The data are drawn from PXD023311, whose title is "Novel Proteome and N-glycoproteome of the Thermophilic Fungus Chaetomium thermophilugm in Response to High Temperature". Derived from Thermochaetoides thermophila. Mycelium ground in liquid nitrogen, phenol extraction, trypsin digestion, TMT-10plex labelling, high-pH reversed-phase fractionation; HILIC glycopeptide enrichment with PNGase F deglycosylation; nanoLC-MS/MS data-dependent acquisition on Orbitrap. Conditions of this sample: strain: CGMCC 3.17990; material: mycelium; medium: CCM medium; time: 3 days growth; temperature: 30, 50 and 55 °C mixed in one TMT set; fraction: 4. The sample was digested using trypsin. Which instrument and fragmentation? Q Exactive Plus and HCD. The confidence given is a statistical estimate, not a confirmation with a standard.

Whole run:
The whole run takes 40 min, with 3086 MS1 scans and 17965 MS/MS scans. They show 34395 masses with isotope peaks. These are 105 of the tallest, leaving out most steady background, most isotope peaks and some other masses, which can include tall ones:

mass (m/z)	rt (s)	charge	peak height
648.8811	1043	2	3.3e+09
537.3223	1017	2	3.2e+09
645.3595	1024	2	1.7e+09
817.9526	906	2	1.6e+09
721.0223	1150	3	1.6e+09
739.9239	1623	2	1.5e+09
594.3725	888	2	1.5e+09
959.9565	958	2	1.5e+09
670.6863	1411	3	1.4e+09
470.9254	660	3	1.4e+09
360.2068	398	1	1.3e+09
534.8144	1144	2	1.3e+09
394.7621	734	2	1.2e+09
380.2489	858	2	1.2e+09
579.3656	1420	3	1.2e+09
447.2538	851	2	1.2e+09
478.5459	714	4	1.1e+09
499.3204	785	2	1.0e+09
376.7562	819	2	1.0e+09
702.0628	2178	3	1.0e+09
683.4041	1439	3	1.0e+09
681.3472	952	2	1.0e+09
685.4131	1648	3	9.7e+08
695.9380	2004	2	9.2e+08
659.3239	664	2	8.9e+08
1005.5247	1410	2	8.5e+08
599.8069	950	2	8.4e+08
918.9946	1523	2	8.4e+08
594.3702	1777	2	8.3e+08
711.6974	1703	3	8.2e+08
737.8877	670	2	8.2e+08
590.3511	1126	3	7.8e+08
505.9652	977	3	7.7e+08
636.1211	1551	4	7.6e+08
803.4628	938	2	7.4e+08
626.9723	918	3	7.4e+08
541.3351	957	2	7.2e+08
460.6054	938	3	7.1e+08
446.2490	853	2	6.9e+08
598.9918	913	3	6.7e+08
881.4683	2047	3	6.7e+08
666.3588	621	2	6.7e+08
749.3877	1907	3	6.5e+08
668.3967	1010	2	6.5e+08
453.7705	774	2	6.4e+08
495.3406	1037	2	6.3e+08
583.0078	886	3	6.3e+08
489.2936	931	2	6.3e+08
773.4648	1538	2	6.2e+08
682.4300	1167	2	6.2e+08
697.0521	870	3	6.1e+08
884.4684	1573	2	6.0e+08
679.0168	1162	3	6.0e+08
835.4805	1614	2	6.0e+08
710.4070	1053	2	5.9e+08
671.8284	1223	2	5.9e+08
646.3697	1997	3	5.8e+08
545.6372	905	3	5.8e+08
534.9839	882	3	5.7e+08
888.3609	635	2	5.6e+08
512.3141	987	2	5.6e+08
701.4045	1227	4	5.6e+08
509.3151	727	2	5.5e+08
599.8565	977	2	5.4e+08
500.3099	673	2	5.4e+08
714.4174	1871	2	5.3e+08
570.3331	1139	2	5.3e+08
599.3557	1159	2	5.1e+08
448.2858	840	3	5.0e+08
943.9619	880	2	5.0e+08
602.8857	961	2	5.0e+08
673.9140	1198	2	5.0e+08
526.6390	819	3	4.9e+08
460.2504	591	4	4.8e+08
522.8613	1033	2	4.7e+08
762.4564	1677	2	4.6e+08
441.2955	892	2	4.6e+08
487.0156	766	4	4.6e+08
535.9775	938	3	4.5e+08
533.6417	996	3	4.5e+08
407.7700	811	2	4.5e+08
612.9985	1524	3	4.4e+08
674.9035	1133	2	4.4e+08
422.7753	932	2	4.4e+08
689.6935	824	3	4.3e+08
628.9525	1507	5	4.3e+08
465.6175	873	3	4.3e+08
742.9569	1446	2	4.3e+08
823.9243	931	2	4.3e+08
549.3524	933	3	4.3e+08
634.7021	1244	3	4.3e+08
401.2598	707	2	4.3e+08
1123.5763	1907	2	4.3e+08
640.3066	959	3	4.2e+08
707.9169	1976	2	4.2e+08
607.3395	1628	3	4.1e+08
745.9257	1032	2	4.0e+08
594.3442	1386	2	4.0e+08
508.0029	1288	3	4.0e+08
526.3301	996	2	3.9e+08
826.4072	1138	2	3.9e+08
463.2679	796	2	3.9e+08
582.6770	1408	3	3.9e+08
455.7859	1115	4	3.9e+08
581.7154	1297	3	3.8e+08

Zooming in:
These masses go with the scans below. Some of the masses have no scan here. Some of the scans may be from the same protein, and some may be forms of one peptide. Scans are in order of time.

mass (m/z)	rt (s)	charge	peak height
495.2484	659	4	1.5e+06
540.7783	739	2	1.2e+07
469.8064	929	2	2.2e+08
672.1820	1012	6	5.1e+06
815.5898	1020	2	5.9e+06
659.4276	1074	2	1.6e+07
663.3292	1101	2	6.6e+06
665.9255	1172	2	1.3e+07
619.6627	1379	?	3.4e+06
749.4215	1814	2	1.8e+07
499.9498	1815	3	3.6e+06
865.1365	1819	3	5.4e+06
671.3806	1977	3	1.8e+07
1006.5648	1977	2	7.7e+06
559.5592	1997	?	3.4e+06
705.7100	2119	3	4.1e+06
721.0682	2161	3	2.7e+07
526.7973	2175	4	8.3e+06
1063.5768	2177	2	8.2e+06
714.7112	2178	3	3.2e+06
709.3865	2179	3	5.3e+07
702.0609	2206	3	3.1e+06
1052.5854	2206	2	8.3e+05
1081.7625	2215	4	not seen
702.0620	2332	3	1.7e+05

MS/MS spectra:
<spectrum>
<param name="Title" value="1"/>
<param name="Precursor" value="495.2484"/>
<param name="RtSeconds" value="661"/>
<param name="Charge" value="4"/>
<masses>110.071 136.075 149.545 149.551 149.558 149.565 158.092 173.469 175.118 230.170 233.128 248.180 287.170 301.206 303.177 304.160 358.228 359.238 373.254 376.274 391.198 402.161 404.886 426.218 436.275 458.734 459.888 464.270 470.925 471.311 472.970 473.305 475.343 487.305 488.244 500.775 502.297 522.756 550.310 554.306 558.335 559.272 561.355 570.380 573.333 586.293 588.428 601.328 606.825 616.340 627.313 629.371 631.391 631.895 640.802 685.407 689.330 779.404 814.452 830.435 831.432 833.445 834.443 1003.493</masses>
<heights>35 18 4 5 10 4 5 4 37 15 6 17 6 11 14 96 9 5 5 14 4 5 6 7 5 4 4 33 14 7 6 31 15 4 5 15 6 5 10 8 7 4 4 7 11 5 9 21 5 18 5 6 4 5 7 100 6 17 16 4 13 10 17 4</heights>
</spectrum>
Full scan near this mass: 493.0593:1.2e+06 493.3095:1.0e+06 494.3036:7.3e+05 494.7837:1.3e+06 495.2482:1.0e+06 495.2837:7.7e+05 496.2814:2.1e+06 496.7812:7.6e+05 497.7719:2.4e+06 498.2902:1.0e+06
Marked peaks: [(110.071, "Imm-H"), (136.075, "Imm-Y"), (158.092, "y1-17"), (175.118, "y1"), (230.170, "cleaved tag"), (301.206, "b1"), (373.254, "y3"), (436.275, "a2"), (458.734, "y7^2"), (459.888, "y11^3"), (464.270, "b2"), (488.244, "b6^2"), (502.297, "y4"), (522.756, "b7-18^2"), (559.272, "y9^2"), (573.333, "a3"), (601.328, "b3"), (616.340, "y5"), (640.802, "y10^2"), (689.330, "y11^2"), (779.404, "y6"), (1003.493, "y8")]
Match: (+229.16)-AYHPYNSHYNEVVR
Assignment confidence: 99%
Close rivals: n/a

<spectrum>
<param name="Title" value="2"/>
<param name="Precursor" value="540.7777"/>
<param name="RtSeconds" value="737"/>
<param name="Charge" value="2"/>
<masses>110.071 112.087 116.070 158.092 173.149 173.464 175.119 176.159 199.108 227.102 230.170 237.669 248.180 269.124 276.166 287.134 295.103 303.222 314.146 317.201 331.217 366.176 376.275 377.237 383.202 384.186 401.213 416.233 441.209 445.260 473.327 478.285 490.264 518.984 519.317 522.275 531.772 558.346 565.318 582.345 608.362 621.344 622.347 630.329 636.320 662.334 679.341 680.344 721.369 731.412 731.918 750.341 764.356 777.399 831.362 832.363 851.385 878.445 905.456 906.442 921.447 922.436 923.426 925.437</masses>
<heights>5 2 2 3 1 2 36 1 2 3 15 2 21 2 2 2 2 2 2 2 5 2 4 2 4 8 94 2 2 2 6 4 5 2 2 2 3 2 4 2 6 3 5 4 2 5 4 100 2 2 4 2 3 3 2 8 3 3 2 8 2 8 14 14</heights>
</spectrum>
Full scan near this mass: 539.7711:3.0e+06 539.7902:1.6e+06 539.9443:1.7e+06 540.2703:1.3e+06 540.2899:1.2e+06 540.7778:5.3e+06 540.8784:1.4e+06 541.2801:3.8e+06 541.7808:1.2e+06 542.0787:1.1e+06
Marked peaks: [(112.087, "Imm-R-17"), (158.092, "y1-17"), (175.119, "y1"), (199.108, "int(PE-28)"), (227.102, "int(PE)"), (230.170, "cleaved tag"), (287.134, "y2-17"), (303.222, "a1"), (331.217, "b1"), (383.202, "y3-18"), (384.186, "y3-17"), (401.213, "y3"), (478.285, "b2"), (531.772, "precursor-18^2"), (565.318, "b3"), (662.334, "b4-18"), (680.344, "b4"), (750.341, "y6"), (777.399, "b5"), (878.445, "a6"), (906.442, "b6")]
Match: (+229.16)-TFSDPER
Assignment confidence: 85%
Close rivals: n/a

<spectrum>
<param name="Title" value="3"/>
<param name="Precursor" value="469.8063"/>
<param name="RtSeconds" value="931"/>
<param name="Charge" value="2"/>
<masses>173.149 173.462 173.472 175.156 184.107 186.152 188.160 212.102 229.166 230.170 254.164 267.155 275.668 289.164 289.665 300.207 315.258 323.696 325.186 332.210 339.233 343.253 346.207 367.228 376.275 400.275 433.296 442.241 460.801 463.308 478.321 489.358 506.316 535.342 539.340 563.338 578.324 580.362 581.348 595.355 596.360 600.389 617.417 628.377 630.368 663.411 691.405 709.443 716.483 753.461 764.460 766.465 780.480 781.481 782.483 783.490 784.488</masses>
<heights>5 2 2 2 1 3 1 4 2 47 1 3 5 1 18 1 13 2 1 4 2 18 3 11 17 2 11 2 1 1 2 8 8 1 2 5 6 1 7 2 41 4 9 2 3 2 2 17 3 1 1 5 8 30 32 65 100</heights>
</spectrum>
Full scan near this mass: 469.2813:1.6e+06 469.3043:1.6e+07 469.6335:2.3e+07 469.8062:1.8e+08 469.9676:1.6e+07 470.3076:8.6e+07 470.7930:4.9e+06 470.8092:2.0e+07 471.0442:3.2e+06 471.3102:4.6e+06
Marked peaks: no assignments
Match: not identified

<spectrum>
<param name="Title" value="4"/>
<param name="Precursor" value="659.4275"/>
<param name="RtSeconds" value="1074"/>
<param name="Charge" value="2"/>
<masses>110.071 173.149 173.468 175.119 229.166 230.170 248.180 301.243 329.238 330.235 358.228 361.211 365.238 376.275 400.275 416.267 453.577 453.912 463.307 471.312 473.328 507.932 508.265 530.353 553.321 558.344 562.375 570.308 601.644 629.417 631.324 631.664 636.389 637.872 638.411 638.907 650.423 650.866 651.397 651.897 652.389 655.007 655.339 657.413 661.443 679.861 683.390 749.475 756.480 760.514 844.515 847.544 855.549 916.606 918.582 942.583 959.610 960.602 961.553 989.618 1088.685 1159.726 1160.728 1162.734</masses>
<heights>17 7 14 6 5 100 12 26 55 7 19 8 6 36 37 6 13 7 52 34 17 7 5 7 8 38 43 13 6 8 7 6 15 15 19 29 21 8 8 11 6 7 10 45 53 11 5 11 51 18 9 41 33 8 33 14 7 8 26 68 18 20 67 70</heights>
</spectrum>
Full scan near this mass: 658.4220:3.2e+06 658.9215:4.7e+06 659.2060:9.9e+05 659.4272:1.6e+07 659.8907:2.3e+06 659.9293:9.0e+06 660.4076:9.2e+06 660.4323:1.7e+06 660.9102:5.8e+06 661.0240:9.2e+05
Marked peaks: [(230.170, "cleaved tag"), (301.243, "a1"), (329.238, "b1"), (376.275, "y1"), (400.275, "b2"), (463.307, "y2"), (471.312, "b3"), (530.353, "a4"), (558.344, "b4"), (562.375, "y3"), (629.417, "a5"), (650.423, "precursor-18^2"), (657.413, "b5"), (661.443, "y4"), (756.480, "b6"), (760.514, "y5"), (847.544, "y6"), (855.549, "b7"), (918.582, "y7"), (942.583, "b8"), (989.618, "y8")]
Match: (+229.16)-VAASVVVSK(+229.16)
Assignment confidence: 99%
Close rivals: n/a

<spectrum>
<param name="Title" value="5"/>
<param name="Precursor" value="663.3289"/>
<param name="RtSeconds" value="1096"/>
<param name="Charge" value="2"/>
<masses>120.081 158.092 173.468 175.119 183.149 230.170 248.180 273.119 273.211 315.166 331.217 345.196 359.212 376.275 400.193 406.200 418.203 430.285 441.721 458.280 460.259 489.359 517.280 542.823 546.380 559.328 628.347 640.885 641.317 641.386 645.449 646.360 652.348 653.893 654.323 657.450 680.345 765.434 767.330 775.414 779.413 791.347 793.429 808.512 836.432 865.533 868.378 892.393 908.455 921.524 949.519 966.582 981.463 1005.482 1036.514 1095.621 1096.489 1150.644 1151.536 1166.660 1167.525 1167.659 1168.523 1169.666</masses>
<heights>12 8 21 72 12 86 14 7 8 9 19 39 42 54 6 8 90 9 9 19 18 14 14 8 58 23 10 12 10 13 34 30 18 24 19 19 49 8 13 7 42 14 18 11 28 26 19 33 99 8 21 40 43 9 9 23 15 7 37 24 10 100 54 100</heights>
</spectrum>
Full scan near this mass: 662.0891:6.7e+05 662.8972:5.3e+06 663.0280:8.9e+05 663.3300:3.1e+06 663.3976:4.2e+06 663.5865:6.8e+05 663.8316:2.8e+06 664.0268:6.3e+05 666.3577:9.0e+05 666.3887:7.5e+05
Marked peaks: [(120.081, "Imm-F"), (158.092, "y1-17"), (175.119, "y1"), (230.170, "cleaved tag"), (273.119, "y2-17"), (345.196, "b1"), (400.193, "y3-18"), (418.203, "y3"), (430.285, "a2"), (458.280, "b2"), (559.328, "b3"), (628.347, "b4-18"), (646.360, "b4"), (654.323, "precursor-18^2"), (765.434, "a5"), (767.330, "y6"), (775.414, "b5-18"), (793.429, "b5"), (868.378, "y7"), (908.455, "b6"), (981.463, "y8"), (1036.514, "b7"), (1151.536, "b8")]
Match: (+229.16)-DLTSFDQDR
Assignment confidence: 99%
Close rivals: n/a
Likely interfering peptide: (+229.16)-ETGYVGLK(+229.16) [z=2] - y1 376.275, b2 460.259, y2 489.359, b3 517.280, y3 546.380, y4 645.449, b4 680.345, b5 779.413, y5 808.512, b6 836.432, y6 865.533, b7 949.519, y7 966.582

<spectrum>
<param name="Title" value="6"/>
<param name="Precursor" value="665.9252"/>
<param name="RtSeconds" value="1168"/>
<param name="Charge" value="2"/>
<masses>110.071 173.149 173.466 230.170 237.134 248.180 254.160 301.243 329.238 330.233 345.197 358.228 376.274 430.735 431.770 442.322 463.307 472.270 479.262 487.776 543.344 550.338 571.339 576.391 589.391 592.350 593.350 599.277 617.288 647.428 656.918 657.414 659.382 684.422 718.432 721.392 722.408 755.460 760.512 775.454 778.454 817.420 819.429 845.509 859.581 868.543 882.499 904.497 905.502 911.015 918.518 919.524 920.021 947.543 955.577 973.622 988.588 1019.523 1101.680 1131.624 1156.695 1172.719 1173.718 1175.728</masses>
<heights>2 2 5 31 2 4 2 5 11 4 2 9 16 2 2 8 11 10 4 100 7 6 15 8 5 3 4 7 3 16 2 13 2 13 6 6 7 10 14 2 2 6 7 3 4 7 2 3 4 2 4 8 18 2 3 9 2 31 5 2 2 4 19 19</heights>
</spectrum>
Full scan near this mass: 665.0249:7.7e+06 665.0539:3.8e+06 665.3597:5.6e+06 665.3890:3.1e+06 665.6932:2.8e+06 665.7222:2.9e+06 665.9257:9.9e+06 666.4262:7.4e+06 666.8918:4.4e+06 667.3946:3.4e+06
Marked peaks: [(230.170, "cleaved tag"), (330.233, "a1"), (358.228, "b1"), (376.274, "y1"), (463.307, "y2"), (472.270, "b2"), (543.344, "a3"), (571.339, "b3"), (576.391, "y3"), (647.428, "y4"), (656.918, "precursor-18^2"), (657.414, "precursor-17^2"), (684.422, "b4"), (755.460, "b5"), (760.512, "y5"), (859.581, "y6"), (868.543, "b6"), (955.577, "b7"), (973.622, "y7")]
Match: (+229.16)-QNVIALSK(+229.16)
Assignment confidence: 99%
Close rivals: n/a
Likely interfering peptide: (+229.16)-VIFEGEDPRETDK(+229.16) [z=3] - b2 442.322, b3 589.391, y3 592.350, b4 718.432, y4 721.392, b5 775.454, b6 904.497, b7 1019.523

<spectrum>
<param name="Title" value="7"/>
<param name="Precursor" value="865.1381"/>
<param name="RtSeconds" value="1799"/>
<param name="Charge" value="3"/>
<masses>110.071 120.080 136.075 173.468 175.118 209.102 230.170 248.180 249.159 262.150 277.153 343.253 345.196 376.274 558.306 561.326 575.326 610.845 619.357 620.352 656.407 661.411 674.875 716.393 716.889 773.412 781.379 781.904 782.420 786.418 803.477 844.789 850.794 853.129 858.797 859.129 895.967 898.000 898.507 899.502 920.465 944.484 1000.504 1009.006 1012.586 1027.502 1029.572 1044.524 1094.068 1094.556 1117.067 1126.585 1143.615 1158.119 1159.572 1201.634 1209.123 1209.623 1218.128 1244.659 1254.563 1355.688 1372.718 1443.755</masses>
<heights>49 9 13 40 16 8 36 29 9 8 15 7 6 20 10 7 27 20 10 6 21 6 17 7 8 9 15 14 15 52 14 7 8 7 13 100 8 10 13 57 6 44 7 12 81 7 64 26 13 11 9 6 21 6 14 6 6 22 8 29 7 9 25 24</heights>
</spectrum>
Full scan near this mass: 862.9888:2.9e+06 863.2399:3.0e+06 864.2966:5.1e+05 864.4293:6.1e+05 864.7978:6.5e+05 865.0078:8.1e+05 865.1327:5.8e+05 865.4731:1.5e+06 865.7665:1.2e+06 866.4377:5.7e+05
Marked peaks: [(110.071, "Imm-H"), (120.080, "Imm-F"), (175.118, "y1"), (209.102, "int(HA)"), (230.170, "cleaved tag"), (558.306, "b3"), (575.326, "b8^2"), (610.845, "b9^2"), (656.407, "y6"), (674.875, "b10^2"), (716.393, "b11-18^2"), (716.889, "b11-17^2"), (773.412, "b12-18^2"), (781.904, "y14-18^2"), (782.420, "b12^2"), (786.418, "b5"), (803.477, "y7"), (858.797, "precursor-18^3"), (859.129, "precursor-17^3"), (899.502, "b6"), (1009.006, "b16-17^2"), (1012.586, "b7"), (1029.572, "y9"), (1126.585, "y10-17"), (1143.615, "y10"), (1244.659, "y11"), (1355.688, "y12-17"), (1372.718, "y12"), (1443.755, "y13")]
Match: (+229.16)-QAELDLLHAQTNPEFPLSLAR as its M+1 isotope
Assignment confidence: 99%
Close rivals: n/a

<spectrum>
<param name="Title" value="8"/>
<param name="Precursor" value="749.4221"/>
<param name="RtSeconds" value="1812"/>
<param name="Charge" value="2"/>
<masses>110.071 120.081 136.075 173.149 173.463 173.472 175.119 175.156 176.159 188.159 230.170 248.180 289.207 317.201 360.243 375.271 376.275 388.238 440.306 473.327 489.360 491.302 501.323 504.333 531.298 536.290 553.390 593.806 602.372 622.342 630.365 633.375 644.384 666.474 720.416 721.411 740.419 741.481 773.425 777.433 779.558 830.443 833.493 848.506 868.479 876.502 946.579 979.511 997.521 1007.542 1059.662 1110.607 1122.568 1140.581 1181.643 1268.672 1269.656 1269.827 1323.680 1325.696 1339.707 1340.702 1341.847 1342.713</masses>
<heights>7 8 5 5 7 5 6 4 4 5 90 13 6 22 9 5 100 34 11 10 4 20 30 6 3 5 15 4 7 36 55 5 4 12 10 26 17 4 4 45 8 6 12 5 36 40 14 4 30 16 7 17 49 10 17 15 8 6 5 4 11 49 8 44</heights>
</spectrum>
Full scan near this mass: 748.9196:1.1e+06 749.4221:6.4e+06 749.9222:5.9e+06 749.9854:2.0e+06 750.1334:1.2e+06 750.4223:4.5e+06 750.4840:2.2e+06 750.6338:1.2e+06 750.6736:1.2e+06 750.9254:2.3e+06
Marked peaks: [(120.081, "Imm-F"), (230.170, "cleaved tag"), (289.207, "a1"), (317.201, "b1"), (360.243, "a2"), (376.275, "y1"), (388.238, "b2"), (473.327, "a3"), (491.302, "y2"), (501.323, "b3"), (602.372, "a4"), (622.342, "y3"), (630.365, "b4"), (721.411, "y4"), (740.419, "precursor-18^2"), (777.433, "b5"), (848.506, "a6"), (868.479, "y5"), (876.502, "b6"), (979.511, "y6-18"), (997.521, "y6"), (1007.542, "b7"), (1110.607, "y7"), (1122.568, "b8"), (1181.643, "y8")]
Match: (+229.16)-SALEFVMDK(+229.16)
Assignment confidence: 99%
Close rivals: n/a

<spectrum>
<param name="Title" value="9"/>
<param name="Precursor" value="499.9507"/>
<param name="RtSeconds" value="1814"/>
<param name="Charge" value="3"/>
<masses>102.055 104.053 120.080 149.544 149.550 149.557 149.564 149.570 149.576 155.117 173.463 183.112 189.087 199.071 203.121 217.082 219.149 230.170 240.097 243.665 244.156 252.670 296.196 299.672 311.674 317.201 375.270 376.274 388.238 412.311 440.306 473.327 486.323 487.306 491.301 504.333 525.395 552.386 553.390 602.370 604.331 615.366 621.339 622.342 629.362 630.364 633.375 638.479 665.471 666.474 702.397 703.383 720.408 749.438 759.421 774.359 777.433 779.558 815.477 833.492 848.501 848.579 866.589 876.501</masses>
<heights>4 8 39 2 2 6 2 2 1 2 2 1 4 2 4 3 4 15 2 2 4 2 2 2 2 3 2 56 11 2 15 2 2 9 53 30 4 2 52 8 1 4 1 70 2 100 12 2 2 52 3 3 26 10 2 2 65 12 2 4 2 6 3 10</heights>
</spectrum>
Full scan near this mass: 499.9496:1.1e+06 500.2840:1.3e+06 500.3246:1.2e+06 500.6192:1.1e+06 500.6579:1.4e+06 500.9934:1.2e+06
Same neutral mass as scan 8, in a different charge state and at about the same time. Shared peaks include that scan's b1, b2, b4, b5, b6, y1, y2 and y3.
Marked peaks: [(102.055, "Imm-E"), (104.053, "Imm-M"), (120.080, "Imm-F"), (230.170, "cleaved tag"), (311.674, "y3^2"), (317.201, "b1"), (376.274, "y1"), (388.238, "b2"), (473.327, "a3"), (491.301, "y2"), (602.370, "a4"), (604.331, "y3-18"), (622.342, "y3"), (630.364, "b4"), (749.438, "a5"), (759.421, "b5-18"), (777.433, "b5"), (848.501, "a6"), (876.501, "b6")]
Match: (+229.16)-SALEFVMDK(+229.16)
Assignment confidence: 99%
Close rivals: n/a

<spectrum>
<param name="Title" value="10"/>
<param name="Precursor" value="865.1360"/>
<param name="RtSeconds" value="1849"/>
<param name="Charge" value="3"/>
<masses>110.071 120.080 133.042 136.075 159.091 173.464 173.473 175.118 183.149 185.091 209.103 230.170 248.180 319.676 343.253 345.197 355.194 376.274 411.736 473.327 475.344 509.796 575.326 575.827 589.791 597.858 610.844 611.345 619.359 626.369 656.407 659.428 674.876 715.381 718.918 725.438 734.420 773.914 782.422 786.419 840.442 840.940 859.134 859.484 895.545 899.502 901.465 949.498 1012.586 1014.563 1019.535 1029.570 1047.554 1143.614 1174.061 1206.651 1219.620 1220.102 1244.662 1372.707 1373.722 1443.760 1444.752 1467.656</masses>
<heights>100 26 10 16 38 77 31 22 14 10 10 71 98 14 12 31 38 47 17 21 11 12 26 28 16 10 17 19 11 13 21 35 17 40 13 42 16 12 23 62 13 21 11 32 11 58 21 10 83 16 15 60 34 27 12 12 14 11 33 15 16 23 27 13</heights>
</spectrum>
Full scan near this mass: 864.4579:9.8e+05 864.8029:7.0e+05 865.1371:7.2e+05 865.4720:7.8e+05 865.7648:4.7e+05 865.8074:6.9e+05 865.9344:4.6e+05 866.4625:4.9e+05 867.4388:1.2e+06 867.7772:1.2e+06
Marked peaks: [(110.071, "Imm-H"), (120.080, "Imm-F"), (175.118, "y1"), (230.170, "cleaved tag"), (575.326, "b8^2"), (575.827, "b8^2 iso1"), (610.844, "b9^2"), (611.345, "b9^2 iso1"), (656.407, "y6"), (674.876, "b10^2"), (773.914, "b12-17^2"), (782.422, "b12^2"), (786.419, "b5"), (859.134, "precursor-17^3"), (899.502, "b6"), (1012.586, "b7"), (1029.570, "y9"), (1143.614, "y10"), (1244.662, "y11"), (1372.707, "y12"), (1373.722, "y12 iso1"), (1443.760, "y13"), (1444.752, "y13 iso1")]
Match: (+229.16)-QAELDLLHAQTNPEFPLSLAR as its M+1 isotope
Assignment confidence: 99%
Close rivals: n/a

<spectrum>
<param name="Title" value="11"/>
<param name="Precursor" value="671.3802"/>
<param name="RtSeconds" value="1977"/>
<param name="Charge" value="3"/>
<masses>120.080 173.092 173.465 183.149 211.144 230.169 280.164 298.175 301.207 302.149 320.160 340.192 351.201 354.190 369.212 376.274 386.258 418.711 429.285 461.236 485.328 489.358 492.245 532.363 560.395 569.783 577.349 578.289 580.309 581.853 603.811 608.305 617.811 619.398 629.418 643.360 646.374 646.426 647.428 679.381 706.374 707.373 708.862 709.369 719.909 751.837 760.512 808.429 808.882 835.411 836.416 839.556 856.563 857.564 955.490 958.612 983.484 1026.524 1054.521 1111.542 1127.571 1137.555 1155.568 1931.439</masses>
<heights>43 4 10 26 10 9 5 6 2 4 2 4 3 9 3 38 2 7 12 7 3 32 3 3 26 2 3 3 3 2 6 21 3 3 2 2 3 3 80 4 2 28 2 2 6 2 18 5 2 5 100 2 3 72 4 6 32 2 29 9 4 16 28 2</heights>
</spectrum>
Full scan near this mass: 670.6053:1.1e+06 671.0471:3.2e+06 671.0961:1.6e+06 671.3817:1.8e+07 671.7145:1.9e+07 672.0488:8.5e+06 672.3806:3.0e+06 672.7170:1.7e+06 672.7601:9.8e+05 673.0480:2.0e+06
Marked peaks: [(120.080, "Imm-F"), (173.092, "int(AT)"), (183.149, "int(PI-28)"), (211.144, "int(PI)"), (230.169, "cleaved tag"), (280.164, "int(PIS-18)"), (298.175, "int(PIS)"), (301.207, "b1"), (302.149, "int(FAT-18)"), (320.160, "int(FAT)"), (369.212, "int(PISA)"), (376.274, "y1"), (429.285, "y6^2"), (461.236, "b2"), (489.358, "y2"), (560.395, "y3"), (580.309, "a3"), (608.305, "b3"), (629.418, "y4-18"), (647.428, "y4"), (679.381, "a4"), (707.373, "b4"), (760.512, "y5"), (836.416, "b5"), (839.556, "y6-18"), (857.564, "y6"), (955.490, "a6"), (958.612, "y7"), (983.484, "b6"), (1026.524, "a7"), (1054.521, "b7"), (1127.571, "a8"), (1137.555, "b8-18"), (1155.568, "b8")]
Match: (+229.16)-AC(+57.02)FVEFATPISALK(+229.16)
Assignment confidence: 99%
Close rivals: n/a

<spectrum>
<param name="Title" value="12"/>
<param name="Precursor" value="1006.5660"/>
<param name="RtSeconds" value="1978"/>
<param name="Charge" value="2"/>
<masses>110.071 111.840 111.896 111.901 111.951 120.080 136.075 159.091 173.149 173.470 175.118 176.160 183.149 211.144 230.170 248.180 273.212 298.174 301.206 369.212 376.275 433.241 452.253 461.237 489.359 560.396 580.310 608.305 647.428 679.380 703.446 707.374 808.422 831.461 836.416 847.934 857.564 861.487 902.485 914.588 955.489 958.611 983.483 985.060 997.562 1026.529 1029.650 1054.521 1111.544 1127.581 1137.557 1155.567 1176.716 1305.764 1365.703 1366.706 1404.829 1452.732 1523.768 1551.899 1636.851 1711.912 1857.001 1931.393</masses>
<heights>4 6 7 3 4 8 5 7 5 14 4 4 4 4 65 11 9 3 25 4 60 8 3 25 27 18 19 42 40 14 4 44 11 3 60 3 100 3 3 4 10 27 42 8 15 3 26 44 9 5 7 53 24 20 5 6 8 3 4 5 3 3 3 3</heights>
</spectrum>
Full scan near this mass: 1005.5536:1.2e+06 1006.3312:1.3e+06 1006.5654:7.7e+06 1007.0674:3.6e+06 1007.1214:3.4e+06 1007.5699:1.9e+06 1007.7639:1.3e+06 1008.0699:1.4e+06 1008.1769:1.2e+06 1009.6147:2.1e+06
The same neutral mass as scan 11, at another charge and at about the same time. Recurring here: that scan's b7, b8, y1, y2, y3, y4, y6 and y7.
Marked peaks: [(120.080, "Imm-F"), (183.149, "int(PI-28)"), (211.144, "int(PI)"), (230.170, "cleaved tag"), (273.212, "a1"), (298.174, "int(PIS)"), (301.206, "b1"), (369.212, "int(PISA)"), (376.275, "y1"), (433.241, "a2"), (461.237, "b2"), (489.359, "y2"), (560.396, "y3"), (580.310, "a3"), (608.305, "b3"), (647.428, "y4"), (679.380, "a4"), (707.374, "b4"), (808.422, "a5"), (836.416, "b5"), (857.564, "y6"), (955.489, "a6"), (958.611, "y7"), (983.483, "b6"), (997.562, "precursor-18^2"), (1026.529, "a7"), (1029.650, "y8"), (1054.521, "b7"), (1137.557, "b8-18"), (1155.567, "b8"), (1176.716, "y9"), (1305.764, "y10"), (1365.703, "b10"), (1366.706, "b10 iso1"), (1404.829, "y11"), (1452.732, "b11"), (1523.768, "b12"), (1551.899, "y12"), (1636.851, "b13"), (1711.912, "y13")]
Match: (+229.16)-AC(+57.02)FVEFATPISALK(+229.16)
Assignment confidence: 99%
Close rivals: n/a

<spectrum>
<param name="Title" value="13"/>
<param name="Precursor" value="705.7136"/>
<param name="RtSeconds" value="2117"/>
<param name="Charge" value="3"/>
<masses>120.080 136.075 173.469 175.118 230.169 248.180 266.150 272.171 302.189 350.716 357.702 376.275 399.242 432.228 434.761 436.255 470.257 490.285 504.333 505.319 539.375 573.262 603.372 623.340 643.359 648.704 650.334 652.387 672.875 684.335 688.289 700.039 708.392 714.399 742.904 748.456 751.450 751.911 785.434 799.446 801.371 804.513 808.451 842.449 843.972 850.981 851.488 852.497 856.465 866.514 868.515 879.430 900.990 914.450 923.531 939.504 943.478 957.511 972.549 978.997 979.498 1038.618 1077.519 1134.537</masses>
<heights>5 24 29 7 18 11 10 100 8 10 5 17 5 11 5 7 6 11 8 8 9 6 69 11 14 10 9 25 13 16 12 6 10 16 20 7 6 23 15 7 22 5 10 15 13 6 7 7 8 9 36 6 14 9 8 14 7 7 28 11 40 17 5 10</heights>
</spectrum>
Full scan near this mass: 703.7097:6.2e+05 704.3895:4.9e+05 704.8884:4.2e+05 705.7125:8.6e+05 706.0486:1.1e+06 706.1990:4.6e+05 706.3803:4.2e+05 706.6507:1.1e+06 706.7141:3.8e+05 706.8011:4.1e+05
Marked peaks: [(136.075, "Imm-Y"), (175.118, "y1"), (230.169, "cleaved tag"), (266.150, "int(PPA)"), (272.171, "y2"), (436.255, "int(PPAIG)"), (490.285, "b2"), (539.375, "b3-64"), (573.262, "y5"), (603.372, "b3"), (688.289, "y6"), (700.039, "precursor-17^3"), (801.371, "y7"), (804.513, "b6-64"), (868.515, "b6"), (914.450, "y8"), (1038.618, "b8"), (1077.519, "y9"), (1134.537, "y10")]
Match: (+229.16)-M(+15.99)LLPPAIGYILDDADPR
Assignment confidence: 99%
Close rivals: n/a

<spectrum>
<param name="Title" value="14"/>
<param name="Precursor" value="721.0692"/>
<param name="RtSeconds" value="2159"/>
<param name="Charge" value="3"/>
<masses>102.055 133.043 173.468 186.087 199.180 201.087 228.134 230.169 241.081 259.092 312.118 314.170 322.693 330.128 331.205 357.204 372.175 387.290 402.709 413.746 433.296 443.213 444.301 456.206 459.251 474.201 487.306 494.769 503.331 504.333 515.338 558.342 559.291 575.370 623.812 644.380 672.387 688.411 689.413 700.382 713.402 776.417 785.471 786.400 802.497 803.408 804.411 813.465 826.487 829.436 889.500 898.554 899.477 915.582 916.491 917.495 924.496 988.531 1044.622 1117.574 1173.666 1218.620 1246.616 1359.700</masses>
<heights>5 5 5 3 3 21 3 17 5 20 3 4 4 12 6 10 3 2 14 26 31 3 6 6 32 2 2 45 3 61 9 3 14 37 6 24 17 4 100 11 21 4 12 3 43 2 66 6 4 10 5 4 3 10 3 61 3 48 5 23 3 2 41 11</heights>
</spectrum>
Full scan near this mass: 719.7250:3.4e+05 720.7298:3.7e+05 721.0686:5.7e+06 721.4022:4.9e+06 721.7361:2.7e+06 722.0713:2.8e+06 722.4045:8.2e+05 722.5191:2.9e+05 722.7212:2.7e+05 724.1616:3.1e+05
Marked peaks: no assignments
Match: unknown

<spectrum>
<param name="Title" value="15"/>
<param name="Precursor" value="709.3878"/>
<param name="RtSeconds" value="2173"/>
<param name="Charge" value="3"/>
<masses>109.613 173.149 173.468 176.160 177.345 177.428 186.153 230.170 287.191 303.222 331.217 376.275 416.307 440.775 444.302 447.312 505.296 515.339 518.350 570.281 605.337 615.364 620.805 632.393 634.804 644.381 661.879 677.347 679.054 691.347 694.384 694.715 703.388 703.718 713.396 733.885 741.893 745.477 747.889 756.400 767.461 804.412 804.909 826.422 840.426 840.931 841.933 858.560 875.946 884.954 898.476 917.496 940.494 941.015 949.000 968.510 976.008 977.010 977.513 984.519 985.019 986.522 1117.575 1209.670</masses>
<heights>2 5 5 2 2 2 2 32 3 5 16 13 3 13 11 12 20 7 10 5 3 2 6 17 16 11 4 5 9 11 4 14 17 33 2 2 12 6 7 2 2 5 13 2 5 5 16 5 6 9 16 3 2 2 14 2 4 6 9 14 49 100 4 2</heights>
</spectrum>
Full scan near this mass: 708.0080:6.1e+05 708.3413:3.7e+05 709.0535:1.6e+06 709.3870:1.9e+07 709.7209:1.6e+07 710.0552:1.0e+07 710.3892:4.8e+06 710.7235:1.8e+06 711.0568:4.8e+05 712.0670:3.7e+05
Marked peaks: [(230.170, "cleaved tag"), (303.222, "a1"), (331.217, "b1"), (376.275, "y1"), (416.307, "a2"), (444.302, "b2"), (447.312, "y2"), (505.296, "y7^2"), (515.339, "b3"), (518.350, "y3"), (605.337, "y9^2"), (615.364, "y4-17"), (632.393, "y4"), (644.381, "b4"), (661.879, "y10^2"), (703.388, "precursor-18^3"), (703.718, "precursor-17^3"), (741.893, "y11^2"), (745.477, "y5"), (804.412, "b5"), (841.933, "y13^2"), (858.560, "y6"), (898.476, "y14^2"), (917.496, "b6"), (1117.575, "b8"), (1209.670, "y9")]
Match: (+229.16)-TIAEC(+57.02)LAEELINAAK(+229.16) + a sodium ion in place of a proton (+21.982 Da) (site open)
Assignment confidence: 90%
Close rivals: n/a

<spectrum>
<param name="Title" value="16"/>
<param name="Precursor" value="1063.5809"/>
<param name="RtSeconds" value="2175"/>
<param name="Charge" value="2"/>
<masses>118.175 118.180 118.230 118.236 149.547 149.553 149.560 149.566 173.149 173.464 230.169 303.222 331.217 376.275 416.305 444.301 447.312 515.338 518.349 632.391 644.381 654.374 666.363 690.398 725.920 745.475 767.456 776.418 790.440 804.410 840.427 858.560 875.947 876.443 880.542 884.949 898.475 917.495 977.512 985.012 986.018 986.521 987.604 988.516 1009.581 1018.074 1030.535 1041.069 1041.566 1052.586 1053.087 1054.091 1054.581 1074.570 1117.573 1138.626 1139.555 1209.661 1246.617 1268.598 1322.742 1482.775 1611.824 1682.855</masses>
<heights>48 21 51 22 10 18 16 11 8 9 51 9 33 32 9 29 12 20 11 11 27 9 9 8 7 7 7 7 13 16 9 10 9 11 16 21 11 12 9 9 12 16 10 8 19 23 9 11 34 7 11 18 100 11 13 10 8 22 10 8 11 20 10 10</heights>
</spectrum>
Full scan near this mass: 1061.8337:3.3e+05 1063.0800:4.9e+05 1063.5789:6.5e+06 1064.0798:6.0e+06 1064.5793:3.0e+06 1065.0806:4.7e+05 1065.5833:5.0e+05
The same neutral mass as scan 15, in a different charge state and at about the same time. Shared peaks include scan 15's y1, y2, y3, y4, y5, y6, y9 and y14^2.
Marked peaks: [(230.169, "cleaved tag"), (303.222, "a1"), (331.217, "b1"), (376.275, "y1"), (416.305, "a2"), (444.301, "b2"), (447.312, "y2"), (515.338, "b3"), (518.349, "y3"), (632.391, "y4"), (644.381, "b4"), (745.475, "y5"), (776.418, "a5"), (804.410, "b5"), (858.560, "y6"), (898.475, "y14^2"), (917.495, "b6"), (1009.581, "y7"), (1054.581, "precursor-18^2"), (1117.573, "b8"), (1138.626, "y8"), (1209.661, "y9"), (1268.598, "b9"), (1322.742, "y10"), (1482.775, "y11"), (1611.824, "y12"), (1682.855, "y13")]
Match: (+229.16)-TIAEC(+57.02)LAEELINAAK(+229.16) + a sodium ion in place of a proton (+21.982 Da) (site open)
Assignment confidence: 90%
Close rivals: n/a

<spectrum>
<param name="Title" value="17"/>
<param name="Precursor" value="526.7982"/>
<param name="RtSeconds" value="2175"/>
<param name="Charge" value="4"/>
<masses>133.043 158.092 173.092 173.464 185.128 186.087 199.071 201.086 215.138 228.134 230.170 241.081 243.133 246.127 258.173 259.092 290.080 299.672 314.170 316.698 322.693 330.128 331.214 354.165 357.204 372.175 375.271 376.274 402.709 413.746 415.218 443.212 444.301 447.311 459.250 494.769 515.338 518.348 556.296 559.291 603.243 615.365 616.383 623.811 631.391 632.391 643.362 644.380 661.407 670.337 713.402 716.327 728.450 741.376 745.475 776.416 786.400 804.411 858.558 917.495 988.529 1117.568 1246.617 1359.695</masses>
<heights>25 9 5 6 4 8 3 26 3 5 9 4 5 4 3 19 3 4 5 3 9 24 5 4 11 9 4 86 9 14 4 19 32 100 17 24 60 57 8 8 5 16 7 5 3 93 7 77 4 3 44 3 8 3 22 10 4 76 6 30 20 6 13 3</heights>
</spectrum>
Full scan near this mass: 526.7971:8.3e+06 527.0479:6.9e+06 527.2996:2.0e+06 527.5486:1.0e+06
Compared with scan 15, the neutral mass is about 21.98 Da lighter. Recurring here: scan 15's b6, b8, y1, y2, y3, y4, y5 and y6.
Marked peaks: [(133.043, "Imm-C(cam)"), (158.092, "int(NA-28)"), (173.092, "int(AE-28)"), (185.128, "int(IA)"), (186.087, "int(NA)"), (201.086, "int(AE)"), (215.138, "int(EL-28)"), (228.134, "int(IN)"), (230.170, "cleaved tag"), (241.081, "int(EE-18)"), (243.133, "int(EL)"), (259.092, "int(EE)"), (290.080, "int(EC(+57.02))"), (314.170, "int(IAE)"), (316.698, "y4^2"), (330.128, "int(AEE)"), (331.214, "b1"), (354.165, "int(EEL-18)"), (372.175, "int(EEL)"), (376.274, "y1"), (443.212, "int(LAEE)"), (444.301, "b2"), (447.311, "y2"), (515.338, "b3"), (518.348, "y3"), (615.365, "y4-17"), (616.383, "a4"), (632.391, "y4"), (644.380, "b4"), (728.450, "y5-17"), (745.475, "y5"), (776.416, "a5"), (786.400, "b5-18"), (804.411, "b5"), (858.558, "y6"), (917.495, "b6"), (988.529, "b7"), (1117.568, "b8"), (1246.617, "b9"), (1359.695, "b10")]
Match: (+229.16)-TIAEC(+57.02)LAEELINAAK(+229.16)
Assignment confidence: 99%
Close rivals: n/a

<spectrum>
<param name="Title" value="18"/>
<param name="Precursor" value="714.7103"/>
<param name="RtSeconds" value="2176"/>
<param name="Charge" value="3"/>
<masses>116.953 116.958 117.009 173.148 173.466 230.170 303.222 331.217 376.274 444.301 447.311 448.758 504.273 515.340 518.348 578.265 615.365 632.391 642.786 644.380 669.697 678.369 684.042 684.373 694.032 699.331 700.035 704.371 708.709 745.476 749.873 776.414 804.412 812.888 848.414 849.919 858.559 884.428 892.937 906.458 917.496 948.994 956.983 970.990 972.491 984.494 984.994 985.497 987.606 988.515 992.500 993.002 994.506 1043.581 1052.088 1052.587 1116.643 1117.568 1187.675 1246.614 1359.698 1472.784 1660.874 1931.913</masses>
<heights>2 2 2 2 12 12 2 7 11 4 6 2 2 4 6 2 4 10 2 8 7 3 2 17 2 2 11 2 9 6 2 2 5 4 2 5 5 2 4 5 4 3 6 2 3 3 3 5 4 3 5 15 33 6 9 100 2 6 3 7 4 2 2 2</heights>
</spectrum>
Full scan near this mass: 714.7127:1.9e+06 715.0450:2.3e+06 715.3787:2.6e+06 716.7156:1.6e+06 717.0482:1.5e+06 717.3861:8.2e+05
Against scan 17, this peptide measures about 37.95 Da heavier. Shared peaks include scan 17's b6, b8, y1, y2, y3, y4, y5 and y6.
Marked peaks: [(230.170, "cleaved tag"), (303.222, "a1"), (331.217, "b1"), (376.274, "y1"), (444.301, "b2"), (447.311, "y2"), (504.273, "y7-18^2"), (515.340, "b3"), (518.348, "y3"), (615.365, "y4-17"), (632.391, "y4"), (644.380, "b4"), (708.709, "precursor-18^3"), (745.476, "y5"), (749.873, "y11^2"), (776.414, "a5"), (804.412, "b5"), (849.919, "y13^2"), (858.559, "y6"), (906.458, "y14^2"), (917.496, "b6"), (1117.568, "b8")]
Match: (+229.16)-TIAEC(+57.02)LAEELINAAK(+229.16), carrying a calcium ion in place of two protons (+37.947 Da) at an undetermined site
Assignment confidence: 90%
Close rivals: n/a

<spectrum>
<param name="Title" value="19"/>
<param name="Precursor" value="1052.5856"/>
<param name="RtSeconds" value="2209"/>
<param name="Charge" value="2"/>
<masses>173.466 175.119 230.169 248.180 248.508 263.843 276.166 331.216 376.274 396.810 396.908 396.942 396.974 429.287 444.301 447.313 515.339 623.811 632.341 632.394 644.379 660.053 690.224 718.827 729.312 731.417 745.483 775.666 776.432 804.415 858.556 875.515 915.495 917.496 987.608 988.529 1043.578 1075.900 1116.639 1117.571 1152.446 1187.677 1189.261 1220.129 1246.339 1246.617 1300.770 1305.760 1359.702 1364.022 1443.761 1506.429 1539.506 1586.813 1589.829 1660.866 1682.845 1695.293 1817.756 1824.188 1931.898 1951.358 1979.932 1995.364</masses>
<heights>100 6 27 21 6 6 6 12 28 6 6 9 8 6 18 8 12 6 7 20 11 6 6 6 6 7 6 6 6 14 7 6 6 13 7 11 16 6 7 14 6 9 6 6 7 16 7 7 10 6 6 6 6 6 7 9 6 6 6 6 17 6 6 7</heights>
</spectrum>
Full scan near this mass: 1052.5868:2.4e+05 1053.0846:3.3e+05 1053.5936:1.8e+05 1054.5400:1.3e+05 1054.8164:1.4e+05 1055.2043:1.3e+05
The same neutral mass as scan 17, at another charge. Shared peaks include scan 17's b8, b9, b10, y1, y2, y4, y5 and y6.
Marked peaks: [(230.169, "cleaved tag"), (331.216, "b1"), (376.274, "y1"), (444.301, "b2"), (447.313, "y2"), (515.339, "b3"), (632.394, "y4"), (644.379, "b4"), (745.483, "y5"), (804.415, "b5"), (858.556, "y6"), (917.496, "b6"), (987.608, "y7"), (988.529, "b7"), (1043.578, "precursor-18^2"), (1116.639, "y8"), (1117.571, "b8"), (1187.677, "y9"), (1246.617, "b9"), (1300.770, "y10"), (1359.702, "b10"), (1443.761, "y11-17"), (1586.813, "b12"), (1589.829, "y12"), (1660.866, "y13")]
Match: (+229.16)-TIAEC(+57.02)LAEELINAAK(+229.16)
Assignment confidence: 99%
Close rivals: n/a

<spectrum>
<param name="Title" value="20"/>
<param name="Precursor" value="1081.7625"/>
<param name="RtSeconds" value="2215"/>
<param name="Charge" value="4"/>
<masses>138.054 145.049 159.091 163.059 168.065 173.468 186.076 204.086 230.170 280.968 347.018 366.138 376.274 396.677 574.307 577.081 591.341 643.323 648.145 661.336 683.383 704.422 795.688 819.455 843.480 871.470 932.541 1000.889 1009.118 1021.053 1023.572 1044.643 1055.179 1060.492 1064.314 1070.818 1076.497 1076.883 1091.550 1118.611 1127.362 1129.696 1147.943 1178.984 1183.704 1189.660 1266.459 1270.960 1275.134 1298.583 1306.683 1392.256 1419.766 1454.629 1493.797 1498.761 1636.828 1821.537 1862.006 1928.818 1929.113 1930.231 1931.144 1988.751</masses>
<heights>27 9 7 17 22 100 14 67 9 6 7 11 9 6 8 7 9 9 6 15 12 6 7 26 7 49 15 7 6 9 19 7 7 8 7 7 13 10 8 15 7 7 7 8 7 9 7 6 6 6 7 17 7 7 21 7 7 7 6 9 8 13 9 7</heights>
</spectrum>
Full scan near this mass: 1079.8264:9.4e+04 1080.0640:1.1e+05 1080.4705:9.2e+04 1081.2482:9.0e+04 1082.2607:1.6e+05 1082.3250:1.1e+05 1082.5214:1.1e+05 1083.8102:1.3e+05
Marked peaks: [(138.054, "HexNAc fragment oxonium"), (159.091, "Imm-W"), (168.065, "HexNAc-2H2O oxonium"), (186.076, "HexNAc-H2O oxonium"), (204.086, "HexNAc oxonium"), (230.170, "cleaved tag"), (366.138, "HexHexNAc oxonium"), (574.307, "b3"), (591.341, "y5"), (643.323, "b4-18"), (661.336, "b4"), (704.422, "y6"), (819.455, "y7"), (843.480, "a6"), (871.470, "b6"), (932.541, "y8"), (1118.611, "y9"), (1189.660, "y10"), (1392.256, "Y0^2"), (1493.797, "Y1^2")]
Match: (+229.16)-NTESPLPGIN(+1540.53)LTQAWLDLTTITR
Assignment confidence: 90%
Close rivals: n/a

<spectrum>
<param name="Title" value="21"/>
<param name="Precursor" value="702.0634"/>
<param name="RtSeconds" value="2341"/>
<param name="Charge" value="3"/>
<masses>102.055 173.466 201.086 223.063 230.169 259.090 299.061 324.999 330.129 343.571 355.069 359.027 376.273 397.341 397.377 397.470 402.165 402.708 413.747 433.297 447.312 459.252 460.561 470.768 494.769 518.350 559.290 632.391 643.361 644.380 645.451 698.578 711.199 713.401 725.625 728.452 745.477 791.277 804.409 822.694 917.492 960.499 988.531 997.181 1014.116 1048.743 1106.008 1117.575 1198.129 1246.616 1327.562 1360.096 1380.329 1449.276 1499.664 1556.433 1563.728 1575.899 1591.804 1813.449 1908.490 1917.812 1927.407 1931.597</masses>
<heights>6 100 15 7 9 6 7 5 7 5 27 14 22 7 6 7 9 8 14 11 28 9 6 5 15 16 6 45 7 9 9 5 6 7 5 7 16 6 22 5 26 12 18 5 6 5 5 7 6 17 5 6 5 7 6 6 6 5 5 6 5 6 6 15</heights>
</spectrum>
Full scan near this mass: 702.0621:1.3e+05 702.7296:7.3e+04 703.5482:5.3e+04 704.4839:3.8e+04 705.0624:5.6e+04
The same neutral mass as scan 17, at another charge, but 3 min later. Shared peaks include scan 17's b7, b8, b9, y1, y2, y3, y4 and y5.
Marked peaks: [(102.055, "Imm-E"), (230.169, "cleaved tag"), (330.129, "int(AEE)"), (376.273, "y1"), (447.312, "y2"), (518.350, "y3"), (632.391, "y4"), (644.380, "b4"), (728.452, "y5-17"), (745.477, "y5"), (804.409, "b5"), (917.492, "b6"), (988.531, "b7"), (1117.575, "b8"), (1246.616, "b9")]
Match: (+229.16)-TIAEC(+57.02)LAEELINAAK(+229.16)
Assignment confidence: 99%
Close rivals: n/a

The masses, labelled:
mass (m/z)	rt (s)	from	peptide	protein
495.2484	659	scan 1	(+229.16)-AYHPYNSHYNEVVR	Peptide hydrolase (G0SH07)
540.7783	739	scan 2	(+229.16)-TFSDPER	Protein kinase domain-containing protein (G0S7N3)
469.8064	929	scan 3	no label	-
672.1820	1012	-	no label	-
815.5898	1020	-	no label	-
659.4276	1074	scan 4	(+229.16)-VAASVVVSK(+229.16)	Importin N-terminal domain-containing protein (G0S7M4)
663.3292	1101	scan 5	(+229.16)-DLTSFDQDR	Protein kinase domain-containing protein (G0S7N3)
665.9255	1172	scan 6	(+229.16)-QNVIALSK(+229.16)	Importin N-terminal domain-containing protein (G0S7M4)
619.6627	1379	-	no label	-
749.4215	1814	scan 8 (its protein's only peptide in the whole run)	(+229.16)-SALEFVMDK(+229.16)	Putative ABC transporter protein (G0SH54) (rests on one peptide)
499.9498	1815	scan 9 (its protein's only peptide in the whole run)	(+229.16)-SALEFVMDK(+229.16)	Putative ABC transporter protein (G0SH54) (rests on one peptide)
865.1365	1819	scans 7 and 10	(+229.16)-QAELDLLHAQTNPEFPLSLAR as its M+1 isotope	Importin N-terminal domain-containing protein (G0S7M4)
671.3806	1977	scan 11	(+229.16)-AC(+57.02)FVEFATPISALK(+229.16)	Peptide hydrolase (G0SH07)
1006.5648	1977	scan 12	(+229.16)-AC(+57.02)FVEFATPISALK(+229.16)	Peptide hydrolase (G0SH07)
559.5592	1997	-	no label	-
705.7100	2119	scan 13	(+229.16)-M(+15.99)LLPPAIGYILDDADPR	Protein kinase domain-containing protein (G0S7N3)
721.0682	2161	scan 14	no label	-
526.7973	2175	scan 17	(+229.16)-TIAEC(+57.02)LAEELINAAK(+229.16)	40S ribosomal protein s5-like protein (G0S1Z0)
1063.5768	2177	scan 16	(+229.16)-TIAEC(+57.02)LAEELINAAK(+229.16) with a sodium ion in place of a proton (+21.982 Da); the site is not settled	40S ribosomal protein s5-like protein (G0S1Z0)
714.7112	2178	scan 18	(+229.16)-TIAEC(+57.02)LAEELINAAK(+229.16) with a calcium ion in place of two protons (+37.947 Da); the site is not settled	40S ribosomal protein s5-like protein (G0S1Z0)
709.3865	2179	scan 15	(+229.16)-TIAEC(+57.02)LAEELINAAK(+229.16) with a sodium ion in place of a proton (+21.982 Da); the site is not settled	40S ribosomal protein s5-like protein (G0S1Z0)
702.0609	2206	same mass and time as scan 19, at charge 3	(+229.16)-TIAEC(+57.02)LAEELINAAK(+229.16)	40S ribosomal protein s5-like protein (G0S1Z0)
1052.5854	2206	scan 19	(+229.16)-TIAEC(+57.02)LAEELINAAK(+229.16)	40S ribosomal protein s5-like protein (G0S1Z0)
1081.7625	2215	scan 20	(+229.16)-NTESPLPGIN(+1540.53)LTQAWLDLTTITR	Peptide hydrolase (G0SH07)
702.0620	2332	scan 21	(+229.16)-TIAEC(+57.02)LAEELINAAK(+229.16)	40S ribosomal protein s5-like protein (G0S1Z0)

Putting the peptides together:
- Scans 1, 11, 12 and 20: 3 peptides of Peptide hydrolase (CTHT_0068250, G0SH07, Chaetomium thermophilum). These scans cover residues 40-76 and 923-936 of its 1039 residues.
- Scans 2, 5 and 13: 3 peptides of Protein kinase domain-containing protein (CTHT_0036940, G0S7N3, Chaetomium thermophilum). These scans cover residues 91-97, 135-143 and 329-345 of its 676 residues.
- Scans 4, 6, 7 and 10: 3 peptides of Importin N-terminal domain-containing protein (CTHT_0036850, G0S7M4, Chaetomium thermophilum). These scans cover residues 22-42, 108-116 and 857-864 of its 1027 residues.